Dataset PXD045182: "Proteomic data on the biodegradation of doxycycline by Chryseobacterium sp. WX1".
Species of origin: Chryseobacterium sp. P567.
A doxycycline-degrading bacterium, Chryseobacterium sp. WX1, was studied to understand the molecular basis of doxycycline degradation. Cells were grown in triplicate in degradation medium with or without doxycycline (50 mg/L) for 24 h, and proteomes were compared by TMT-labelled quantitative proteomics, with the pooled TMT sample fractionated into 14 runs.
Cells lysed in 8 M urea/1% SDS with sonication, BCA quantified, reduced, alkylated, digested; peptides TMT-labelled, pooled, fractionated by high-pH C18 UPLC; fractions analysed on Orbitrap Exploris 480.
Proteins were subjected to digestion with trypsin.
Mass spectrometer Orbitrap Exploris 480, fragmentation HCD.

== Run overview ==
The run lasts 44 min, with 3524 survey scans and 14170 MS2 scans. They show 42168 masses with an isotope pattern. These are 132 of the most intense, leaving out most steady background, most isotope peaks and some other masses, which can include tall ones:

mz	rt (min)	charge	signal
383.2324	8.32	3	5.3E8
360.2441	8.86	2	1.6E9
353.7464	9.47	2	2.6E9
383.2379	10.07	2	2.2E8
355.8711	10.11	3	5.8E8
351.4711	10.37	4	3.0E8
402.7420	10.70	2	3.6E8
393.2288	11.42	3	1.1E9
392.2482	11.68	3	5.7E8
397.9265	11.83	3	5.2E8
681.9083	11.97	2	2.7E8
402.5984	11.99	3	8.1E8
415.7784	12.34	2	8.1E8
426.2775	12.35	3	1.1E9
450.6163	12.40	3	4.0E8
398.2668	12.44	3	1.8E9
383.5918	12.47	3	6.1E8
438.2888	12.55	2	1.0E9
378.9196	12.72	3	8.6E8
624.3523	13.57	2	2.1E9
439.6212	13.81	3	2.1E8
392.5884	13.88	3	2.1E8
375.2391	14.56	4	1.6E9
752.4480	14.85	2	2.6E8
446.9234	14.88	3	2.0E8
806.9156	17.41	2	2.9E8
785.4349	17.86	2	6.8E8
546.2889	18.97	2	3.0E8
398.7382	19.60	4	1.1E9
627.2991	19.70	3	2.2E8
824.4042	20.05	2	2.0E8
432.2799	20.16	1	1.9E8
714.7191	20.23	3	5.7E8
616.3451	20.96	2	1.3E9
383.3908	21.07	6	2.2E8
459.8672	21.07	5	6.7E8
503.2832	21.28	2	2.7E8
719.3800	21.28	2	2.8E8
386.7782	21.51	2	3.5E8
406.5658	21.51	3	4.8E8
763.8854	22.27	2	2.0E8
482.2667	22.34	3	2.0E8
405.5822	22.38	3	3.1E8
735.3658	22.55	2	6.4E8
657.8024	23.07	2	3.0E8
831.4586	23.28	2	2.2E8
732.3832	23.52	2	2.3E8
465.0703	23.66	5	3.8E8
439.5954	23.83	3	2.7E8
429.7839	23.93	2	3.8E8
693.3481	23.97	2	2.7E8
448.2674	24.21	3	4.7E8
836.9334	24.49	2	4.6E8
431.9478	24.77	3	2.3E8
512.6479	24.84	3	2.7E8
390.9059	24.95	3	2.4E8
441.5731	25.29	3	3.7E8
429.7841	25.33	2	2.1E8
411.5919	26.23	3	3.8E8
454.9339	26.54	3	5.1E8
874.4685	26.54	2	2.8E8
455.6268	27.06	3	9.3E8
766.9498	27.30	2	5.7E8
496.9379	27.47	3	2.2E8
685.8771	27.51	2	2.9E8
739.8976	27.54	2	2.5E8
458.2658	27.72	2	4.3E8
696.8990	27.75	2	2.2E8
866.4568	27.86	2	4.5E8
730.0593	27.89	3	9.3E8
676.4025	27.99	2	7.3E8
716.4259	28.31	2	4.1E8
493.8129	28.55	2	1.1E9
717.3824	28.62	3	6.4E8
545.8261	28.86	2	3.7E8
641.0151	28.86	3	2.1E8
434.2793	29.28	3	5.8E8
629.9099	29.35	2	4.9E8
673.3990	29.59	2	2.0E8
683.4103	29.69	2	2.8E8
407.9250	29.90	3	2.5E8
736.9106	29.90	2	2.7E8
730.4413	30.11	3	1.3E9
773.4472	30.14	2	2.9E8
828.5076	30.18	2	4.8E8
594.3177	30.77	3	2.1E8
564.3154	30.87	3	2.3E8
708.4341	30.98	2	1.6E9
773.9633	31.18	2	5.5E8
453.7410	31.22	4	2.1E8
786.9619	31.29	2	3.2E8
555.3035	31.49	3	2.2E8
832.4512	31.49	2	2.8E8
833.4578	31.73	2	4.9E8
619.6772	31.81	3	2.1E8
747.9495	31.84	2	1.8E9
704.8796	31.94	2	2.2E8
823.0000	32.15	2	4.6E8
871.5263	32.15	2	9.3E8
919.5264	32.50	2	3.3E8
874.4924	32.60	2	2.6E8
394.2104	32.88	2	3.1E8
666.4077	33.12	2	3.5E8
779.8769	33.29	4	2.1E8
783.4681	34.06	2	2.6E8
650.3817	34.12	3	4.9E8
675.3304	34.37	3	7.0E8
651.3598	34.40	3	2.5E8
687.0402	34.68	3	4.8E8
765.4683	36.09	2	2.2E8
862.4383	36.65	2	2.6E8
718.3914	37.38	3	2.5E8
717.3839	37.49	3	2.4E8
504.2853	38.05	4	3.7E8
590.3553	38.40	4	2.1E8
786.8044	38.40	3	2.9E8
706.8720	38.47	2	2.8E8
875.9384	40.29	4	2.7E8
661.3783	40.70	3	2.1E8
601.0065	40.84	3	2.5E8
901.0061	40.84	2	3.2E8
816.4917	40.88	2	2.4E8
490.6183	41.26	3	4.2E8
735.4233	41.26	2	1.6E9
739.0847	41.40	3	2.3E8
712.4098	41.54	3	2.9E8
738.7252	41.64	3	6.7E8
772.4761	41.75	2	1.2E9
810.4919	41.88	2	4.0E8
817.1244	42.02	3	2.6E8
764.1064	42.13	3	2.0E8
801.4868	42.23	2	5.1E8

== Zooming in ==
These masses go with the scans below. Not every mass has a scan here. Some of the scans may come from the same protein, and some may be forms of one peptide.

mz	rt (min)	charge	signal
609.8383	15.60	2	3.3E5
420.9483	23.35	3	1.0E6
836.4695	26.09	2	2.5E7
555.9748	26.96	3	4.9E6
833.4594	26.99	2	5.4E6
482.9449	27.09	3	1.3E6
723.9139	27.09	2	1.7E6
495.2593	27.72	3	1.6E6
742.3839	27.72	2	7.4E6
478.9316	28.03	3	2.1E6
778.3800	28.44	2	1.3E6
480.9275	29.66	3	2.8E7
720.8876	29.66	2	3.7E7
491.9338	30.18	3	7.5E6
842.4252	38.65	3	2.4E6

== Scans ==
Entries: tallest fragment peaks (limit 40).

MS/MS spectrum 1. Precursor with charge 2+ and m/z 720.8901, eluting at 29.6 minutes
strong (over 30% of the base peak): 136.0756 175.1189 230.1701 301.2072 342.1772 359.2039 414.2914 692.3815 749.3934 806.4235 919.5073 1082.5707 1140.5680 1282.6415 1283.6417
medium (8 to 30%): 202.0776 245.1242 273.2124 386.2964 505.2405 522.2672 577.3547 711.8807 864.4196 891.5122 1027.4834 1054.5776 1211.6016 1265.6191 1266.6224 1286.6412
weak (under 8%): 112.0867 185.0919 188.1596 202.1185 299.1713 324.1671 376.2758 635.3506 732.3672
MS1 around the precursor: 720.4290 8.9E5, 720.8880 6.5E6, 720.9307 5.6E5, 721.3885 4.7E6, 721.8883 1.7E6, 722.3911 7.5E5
What it could be:
1. (tmt)-ALYDNLYPSR, probability 99%
From: UDP-glucose 6-dehydrogenase (EU348_16745, A0A411DQY8, Chryseobacterium indologenes)
Fragment annotation: y6 at 749.3934 | b5 at 806.4235 | b4 at 692.3815 | tag ion at 230.1701 | b6 at 919.5073 | y3-NH3 at 342.1772 | b1 at 301.2072 | imm Y at 136.0756 | y1 at 175.1189 | y9 at 1140.5680 | y3 at 359.2039 | b7 at 1082.5707 | b2 at 414.2914 | y8 at 1027.4834 | a1 at 273.2124 | a6 at 891.5122 | precursor-H2O++ at 711.8807 | b3 at 577.3547 | y4 at 522.2672 | y7 at 864.4196 | a7 at 1054.5776 | y4-NH3 at 505.2405 | y2-NH3 at 245.1242 | a2 at 386.2964 | int(PS) at 185.0919 | y6-NH3 at 732.3672 | y5 at 635.3506 | imm R-NH3 at 112.0867

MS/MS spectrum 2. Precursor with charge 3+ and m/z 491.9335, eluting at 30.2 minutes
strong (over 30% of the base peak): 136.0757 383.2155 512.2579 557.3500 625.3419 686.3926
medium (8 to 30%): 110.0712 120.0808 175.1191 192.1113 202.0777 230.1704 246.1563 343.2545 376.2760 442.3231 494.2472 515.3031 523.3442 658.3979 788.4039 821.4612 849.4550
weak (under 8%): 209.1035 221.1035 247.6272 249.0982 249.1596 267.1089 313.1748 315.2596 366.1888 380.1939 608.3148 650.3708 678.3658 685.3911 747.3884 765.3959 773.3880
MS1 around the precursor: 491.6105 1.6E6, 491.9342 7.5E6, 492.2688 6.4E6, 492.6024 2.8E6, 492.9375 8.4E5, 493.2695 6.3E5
What it could be:
1. (tmt)-IVDEYLEHAR, probability 99%
From: Polyphosphate kinase (ppk1, A0A411DJF4, Chryseobacterium indologenes)
Fragment annotation: imm Y at 136.0757 | b4 at 686.3926 | b3 at 557.3500 | y4 at 512.2579 | y5 at 625.3419 | y3 at 383.2155 | b5 at 849.4550 | y1 at 175.1191 | b1 at 343.2545 | a4 at 658.3979 | imm H at 110.0712 | y2 at 246.1563 | b2 at 442.3231 | tag ion at 230.1704 | y3++ at 192.1113 | a5 at 821.4612 | y6 at 788.4039 | y4-H2O at 494.2472 | int(EH) at 267.1089 | a1 at 315.2596 | int(EH-H2O) at 249.0982 | y3-NH3 at 366.1888 | y4-H2O++ at 247.6272 | y5++ at 313.1748 | int(HA) at 209.1035 | y5-NH3 at 608.3148 | int(LEH) at 380.1939

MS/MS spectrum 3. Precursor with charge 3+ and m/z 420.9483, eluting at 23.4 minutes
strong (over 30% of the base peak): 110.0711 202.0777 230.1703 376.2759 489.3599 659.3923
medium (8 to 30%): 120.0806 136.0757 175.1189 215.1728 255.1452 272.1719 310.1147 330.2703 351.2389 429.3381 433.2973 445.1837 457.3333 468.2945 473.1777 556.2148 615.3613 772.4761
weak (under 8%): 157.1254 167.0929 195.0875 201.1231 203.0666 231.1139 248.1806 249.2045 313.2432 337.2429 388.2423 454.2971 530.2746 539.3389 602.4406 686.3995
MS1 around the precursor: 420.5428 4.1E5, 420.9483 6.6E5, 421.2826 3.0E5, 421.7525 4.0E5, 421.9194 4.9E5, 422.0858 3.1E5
What it could be:
1. K(tmt)VSDLLK(tmt), probability 55%
2. (tmt)-KVSDLLK(tmt), probability 5%
From: HlyC/CorC family transporter (EG352_04300, A0A5R9PTA0, Chryseobacterium indologenes), if the peptide is right
Fragment annotation for the first candidate: y1 at 376.2759 | b4 at 659.3923 | y2 at 489.3599 | tag ion at 230.1703 | b2 at 457.3333 | a1 at 330.2703 | b5 at 772.4761 | a2 at 429.3381 | y3 at 602.4406 | int(SD) at 203.0666

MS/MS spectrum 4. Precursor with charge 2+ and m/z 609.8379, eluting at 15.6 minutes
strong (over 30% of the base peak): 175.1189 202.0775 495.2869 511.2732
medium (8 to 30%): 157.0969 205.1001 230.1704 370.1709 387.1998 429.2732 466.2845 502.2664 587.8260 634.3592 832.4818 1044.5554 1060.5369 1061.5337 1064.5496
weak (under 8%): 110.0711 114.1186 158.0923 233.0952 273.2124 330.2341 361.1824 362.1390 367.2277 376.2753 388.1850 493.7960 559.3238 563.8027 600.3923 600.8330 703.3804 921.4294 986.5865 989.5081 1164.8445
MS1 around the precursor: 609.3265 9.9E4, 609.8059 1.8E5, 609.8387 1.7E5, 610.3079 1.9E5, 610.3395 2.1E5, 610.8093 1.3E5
What it could be:
1. TMELK(tmt)PDR, probability 98%
From: Coproporphyrinogen-III oxidase (hemN, A0A411DM26, Chryseobacterium indologenes)
Fragment annotation: y1 at 175.1189 | tag ion at 230.1704 | b5 at 832.4818 | a2 at 205.1001 | b7 at 1044.5554 | y3 at 387.1998 | y5++ at 429.2732 | y3-NH3 at 370.1709 | b2 at 233.0952 | precursor-H2O++ at 600.8330 | y7++ at 559.3238 | y6++ at 493.7960 | b3 at 362.1390 | y6 at 986.5865 | y1-NH3 at 158.0923 | int(ELK(tmt)) at 600.3923

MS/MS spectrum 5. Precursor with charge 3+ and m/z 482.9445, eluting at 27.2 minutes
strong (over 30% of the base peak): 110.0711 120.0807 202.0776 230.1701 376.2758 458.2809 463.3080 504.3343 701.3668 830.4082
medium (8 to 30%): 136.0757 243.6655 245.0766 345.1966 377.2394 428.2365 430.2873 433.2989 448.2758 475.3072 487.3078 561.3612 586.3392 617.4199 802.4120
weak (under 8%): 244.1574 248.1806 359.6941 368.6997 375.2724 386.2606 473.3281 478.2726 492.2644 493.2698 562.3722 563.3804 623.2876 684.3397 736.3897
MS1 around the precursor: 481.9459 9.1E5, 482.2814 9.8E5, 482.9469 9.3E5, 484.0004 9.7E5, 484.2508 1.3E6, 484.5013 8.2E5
What it could be:
1. (tmt)-DIQDELQK(tmt), probability 98%
From: DNA 3'-5' helicase (EU348_19790, A0A411DSE8, Chryseobacterium indologenes)
Fragment annotation: y1 at 376.2758 | b4 at 701.3668 | y2 at 504.3343 | tag ion at 230.1701 | b5 at 830.4082 | b2 at 458.2809 | y2-NH3 at 487.3078 | b3 at 586.3392 | y3 at 617.4199 | b1 at 345.1966 | a5 at 802.4120 | int(DE) at 245.0766 | a2 at 430.2873 | y2-NH3++ at 244.1574 | b4-NH3 at 684.3397

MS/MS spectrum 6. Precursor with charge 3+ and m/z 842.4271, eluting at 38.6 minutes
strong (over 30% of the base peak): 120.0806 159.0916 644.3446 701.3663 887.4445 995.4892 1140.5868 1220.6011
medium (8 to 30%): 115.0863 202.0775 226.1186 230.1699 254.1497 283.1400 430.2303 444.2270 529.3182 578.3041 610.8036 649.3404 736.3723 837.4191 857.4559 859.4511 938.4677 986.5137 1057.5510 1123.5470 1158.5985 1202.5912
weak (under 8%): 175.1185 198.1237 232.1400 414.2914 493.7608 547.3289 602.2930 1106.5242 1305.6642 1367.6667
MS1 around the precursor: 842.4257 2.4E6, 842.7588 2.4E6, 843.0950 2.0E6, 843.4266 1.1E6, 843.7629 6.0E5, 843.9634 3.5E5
What it could be:
1. (tmt)-ALDN(deam)GWVATFPQGTTSAFAQGR, probability 99%
From: 1-acyl-sn-glycerol-3-phosphate acyltransferase (EG352_20405, A0AAD0YX03, Chryseobacterium indologenes)
Fragment annotation: b6 at 887.4445 | y12 at 1220.6011 | imm F at 120.0806 | b5 at 701.3663 | b4 at 644.3446 | y10 at 995.4892 | imm W at 159.0916 | b9-H2O at 1140.5868 | b3 at 529.3182 | b7 at 986.5137 | int(PQ) at 226.1186 | b8 at 1057.5510 | y12++ at 610.8036 | a6 at 859.4511 | y7 at 736.3723 | y8 at 837.4191 | tag ion at 230.1699 | y11 at 1123.5470 | b9 at 1158.5985 | y9 at 938.4677 | y6 at 649.3404 | y5 at 578.3041 | int(PQG) at 283.1400 | y12-H2O at 1202.5912 | int(PQ-CO) at 198.1237 | y11-NH3 at 1106.5242 | y2 at 232.1400 | b10 at 1305.6642 | b2 at 414.2914 | y1 at 175.1185 | y12-NH3++ at 602.2930 | y13 at 1367.6667

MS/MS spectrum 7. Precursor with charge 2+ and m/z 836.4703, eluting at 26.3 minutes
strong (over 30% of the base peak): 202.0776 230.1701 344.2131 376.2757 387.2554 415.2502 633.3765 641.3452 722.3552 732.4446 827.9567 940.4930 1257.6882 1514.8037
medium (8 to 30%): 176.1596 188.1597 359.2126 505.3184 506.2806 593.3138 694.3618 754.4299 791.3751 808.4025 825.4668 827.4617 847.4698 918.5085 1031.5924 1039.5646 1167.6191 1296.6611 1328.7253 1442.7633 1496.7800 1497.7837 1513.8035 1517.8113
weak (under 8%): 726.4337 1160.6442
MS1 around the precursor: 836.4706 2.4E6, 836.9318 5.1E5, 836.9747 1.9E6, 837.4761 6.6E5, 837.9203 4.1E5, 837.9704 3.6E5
What it could be:
1. (tmt)-NAPELADVQEK(tmt), probability 99%
From: UDP-glucose 6-dehydrogenase (EU348_16745, A0A411DQY8, Chryseobacterium indologenes)
Fragment annotation: tag ion at 230.1701 | b2 at 415.2502 | y9 at 1257.6882 | b1 at 344.2131 | b7 at 940.4930 | y4 at 732.4446 | a2 at 387.2554 | y1 at 376.2757 | precursor-NH3++ at 827.9567 | y3 at 633.3765 | b4 at 641.3452 | y2 at 505.3184 | y6 at 918.5085 | y5 at 847.4698 | y7 at 1031.5924 | b5 at 754.4299 | y10 at 1328.7253 | precursor-H2O++ at 827.4617 | b8 at 1039.5646 | b6 at 825.4668 | b10 at 1296.6611 | b9 at 1167.6191 | y8 at 1160.6442 | a5 at 726.4337

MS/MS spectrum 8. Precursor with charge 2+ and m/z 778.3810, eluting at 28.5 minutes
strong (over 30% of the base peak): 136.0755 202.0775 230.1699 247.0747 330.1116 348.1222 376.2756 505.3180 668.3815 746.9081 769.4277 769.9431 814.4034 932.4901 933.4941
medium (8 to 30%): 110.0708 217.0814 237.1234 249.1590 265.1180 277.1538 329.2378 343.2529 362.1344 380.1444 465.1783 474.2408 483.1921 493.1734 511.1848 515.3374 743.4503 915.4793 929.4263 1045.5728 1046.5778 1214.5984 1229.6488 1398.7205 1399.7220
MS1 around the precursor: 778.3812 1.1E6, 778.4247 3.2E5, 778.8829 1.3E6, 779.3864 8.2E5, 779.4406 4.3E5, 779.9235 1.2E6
What it could be:
1. MDTYIYTYEK(tmt), probability 99%
From: Lipocalin-like domain-containing protein (EU348_14070, A0A411DPL8, Chryseobacterium indologenes)
Fragment annotation: tag ion at 230.1699 | y5 M+1 at 933.4941 | y5 at 932.4901 | y1 at 376.2756 | y4 at 769.4277 | b3 at 348.1222 | y3 at 668.3815 | imm Y at 136.0755 | b3-H2O at 330.1116 | y2 at 505.3180 | b2 at 247.0747 | int(TY-CO) at 237.1234 | int(DTY-H2O) at 362.1344 | int(TY) at 265.1180 | b4-H2O at 493.1734 | int(YI-CO) at 249.1590 | a4 at 483.1921 | y6 at 1045.5728 | int(DTY) at 380.1444 | int(YI) at 277.1538 | int(DT) at 217.0814 | b4 at 511.1848

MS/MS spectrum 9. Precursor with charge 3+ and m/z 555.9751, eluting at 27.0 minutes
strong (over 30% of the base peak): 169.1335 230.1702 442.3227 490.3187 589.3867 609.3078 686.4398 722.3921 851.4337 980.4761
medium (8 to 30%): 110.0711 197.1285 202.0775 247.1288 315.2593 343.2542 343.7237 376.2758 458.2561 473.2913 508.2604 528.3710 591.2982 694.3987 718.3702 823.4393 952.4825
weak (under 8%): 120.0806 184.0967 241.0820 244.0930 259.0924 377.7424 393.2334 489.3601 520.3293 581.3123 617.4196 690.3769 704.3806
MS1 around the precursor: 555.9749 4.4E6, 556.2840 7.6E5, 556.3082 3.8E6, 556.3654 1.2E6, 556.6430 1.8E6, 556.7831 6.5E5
What it could be:
1. (tmt)-YDTLEEPVNK(tmt), probability 99%
From: Lipocalin-like domain-containing protein (EU348_14070, A0A411DPL8, Chryseobacterium indologenes)
Fragment annotation: y2 at 490.3187 | b5 at 851.4337 | b3 at 609.3078 | y4 at 686.4398 | b4 at 722.3921 | tag ion at 230.1702 | int(PV-CO) at 169.1335 | b6 at 980.4761 | y3 at 589.3867 | y1 at 376.2758 | b2 at 508.2604 | y4++ at 343.7237 | int(PV) at 197.1285 | a6 at 952.4825 | a5 at 823.4393 | a4 at 694.3987 | y2-NH3 at 473.2913 | b3-H2O at 591.2982 | int(EE-H2O) at 241.0820 | b1 at 393.2334 | int(EE) at 259.0924 | a3 at 581.3123 | b4-H2O at 704.3806

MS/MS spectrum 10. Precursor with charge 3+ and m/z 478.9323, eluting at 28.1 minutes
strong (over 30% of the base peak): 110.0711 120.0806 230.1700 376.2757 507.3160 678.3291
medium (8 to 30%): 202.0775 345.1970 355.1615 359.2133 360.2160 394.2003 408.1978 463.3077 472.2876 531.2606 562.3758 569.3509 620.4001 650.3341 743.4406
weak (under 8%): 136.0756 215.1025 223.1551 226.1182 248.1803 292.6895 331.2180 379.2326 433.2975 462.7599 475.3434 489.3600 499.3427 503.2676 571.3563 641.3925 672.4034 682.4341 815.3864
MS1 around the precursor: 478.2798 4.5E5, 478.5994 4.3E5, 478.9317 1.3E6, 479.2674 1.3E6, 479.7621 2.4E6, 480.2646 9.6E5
What it could be:
1. (tmt)-N(deam)GEFHIMK(tmt), probability 99%
From: F0F1 ATP synthase subunit epsilon (EU348_11315, A0A411DN04, Chryseobacterium indologenes)
Fragment annotation: imm H at 110.0711 | y2 at 507.3160 | b4 at 678.3291 | y1 at 376.2757 | imm F at 120.0806 | tag ion at 230.1700 | y3 at 620.4001 | b3 at 531.2606 | a4 at 650.3341 | b5++ at 408.1978 | b1 at 345.1970 | b5 at 815.3864 | y4++ at 379.2326 | a3 at 503.2676

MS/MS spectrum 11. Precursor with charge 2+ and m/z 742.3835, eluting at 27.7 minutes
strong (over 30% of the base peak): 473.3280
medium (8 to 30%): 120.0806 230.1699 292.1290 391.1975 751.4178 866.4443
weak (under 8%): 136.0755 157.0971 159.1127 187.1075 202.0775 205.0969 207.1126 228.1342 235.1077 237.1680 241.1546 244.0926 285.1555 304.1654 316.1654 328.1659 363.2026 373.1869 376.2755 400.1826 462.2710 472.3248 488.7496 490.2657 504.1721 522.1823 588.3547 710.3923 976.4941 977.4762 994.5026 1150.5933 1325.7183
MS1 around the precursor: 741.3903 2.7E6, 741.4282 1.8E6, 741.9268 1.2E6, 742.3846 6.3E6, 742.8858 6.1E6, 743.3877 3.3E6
What it could be:
1. VSFGVQDYDPK(tmt), probability 99%
From: Coproporphyrinogen-III oxidase (hemN, A0A411DM26, Chryseobacterium indologenes)
Fragment annotation: y2 at 473.3280 | imm F at 120.0806 | y5 at 866.4443 | tag ion at 230.1699 | b4 at 391.1975 | int(SFG) at 292.1290 | y4 at 751.4178 | y6 at 994.5026 | y3 at 588.3547 | y1 at 376.2755 | a4 at 363.2026 | y6-NH3 at 977.4762 | int(FG) at 205.0969 | int(QD) at 244.0926 | b2 at 187.1075 | b4-H2O at 373.1869 | int(SF) at 235.1077 | a5 at 462.2710 | imm Y at 136.0755 | b3-H2O at 316.1654 | int(SF-CO) at 207.1126 | int(FGV) at 304.1654 | y8 at 1150.5933 | int(GV) at 157.0971 | int(VQ) at 228.1342 | a2 at 159.1127 | int(GVQ) at 285.1555 | y6-H2O++ at 488.7496 | int(GVQD) at 400.1826 | y6-H2O at 976.4941 | int(QDYD) at 522.1823 | b5 at 490.2657

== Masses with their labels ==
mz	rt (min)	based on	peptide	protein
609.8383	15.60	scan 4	TMELK(tmt)PDR	hemN
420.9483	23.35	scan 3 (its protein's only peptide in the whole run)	K(tmt)VSDLLK(tmt) (uncertain)	HlyC/CorC family transporter (A0A5R9PTA0), if the peptide is right (rests on one peptide)
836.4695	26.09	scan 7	(tmt)-NAPELADVQEK(tmt)	UDP-glucose 6-dehydrogenase (A0A411DQY8)
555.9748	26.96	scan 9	(tmt)-YDTLEEPVNK(tmt)	Lipocalin-like domain-containing protein (A0A411DPL8)
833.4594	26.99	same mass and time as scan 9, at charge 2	(tmt)-YDTLEEPVNK(tmt)	Lipocalin-like domain-containing protein (A0A411DPL8)
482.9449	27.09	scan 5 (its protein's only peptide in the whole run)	(tmt)-DIQDELQK(tmt)	DNA 3'-5' helicase (A0A411DSE8) (rests on one peptide)
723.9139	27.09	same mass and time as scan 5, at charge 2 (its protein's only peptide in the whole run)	(tmt)-DIQDELQK(tmt)	DNA 3'-5' helicase (A0A411DSE8) (rests on one peptide)
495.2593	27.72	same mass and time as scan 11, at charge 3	VSFGVQDYDPK(tmt)	hemN
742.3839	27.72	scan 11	VSFGVQDYDPK(tmt)	hemN
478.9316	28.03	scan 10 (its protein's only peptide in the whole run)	(tmt)-N(deam)GEFHIMK(tmt)	F0F1 ATP synthase subunit epsilon (A0A411DN04) (rests on one peptide)
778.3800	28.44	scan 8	MDTYIYTYEK(tmt)	Lipocalin-like domain-containing protein (A0A411DPL8)
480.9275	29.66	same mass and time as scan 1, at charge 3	(tmt)-ALYDNLYPSR	UDP-glucose 6-dehydrogenase (A0A411DQY8)
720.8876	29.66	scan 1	(tmt)-ALYDNLYPSR	UDP-glucose 6-dehydrogenase (A0A411DQY8)
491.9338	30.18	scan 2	(tmt)-IVDEYLEHAR	ppk1
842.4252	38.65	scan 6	(tmt)-ALDN(deam)GWVATFPQGTTSAFAQGR	1-acyl-sn-glycerol-3-phosphate acyltransferase (A0AAD0YX03)

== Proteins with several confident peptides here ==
- Scans 1 and 7: 2 peptides of UDP-glucose 6-dehydrogenase (EU348_16745, A0A411DQY8, Chryseobacterium indologenes). These scans cover residues 148-157 and 368-378 of its 388 residues.
- Scans 4 and 11: 2 peptides of Coproporphyrinogen-III oxidase (hemN, A0A411DM26, Chryseobacterium indologenes). These scans cover residues 166-176 and 228-235 of its 452 residues.
- Scans 8 and 9: 2 peptides of Lipocalin-like domain-containing protein (EU348_14070, A0A411DPL8, Chryseobacterium indologenes). These scans cover residues 38-47 and 77-86 of its 155 residues.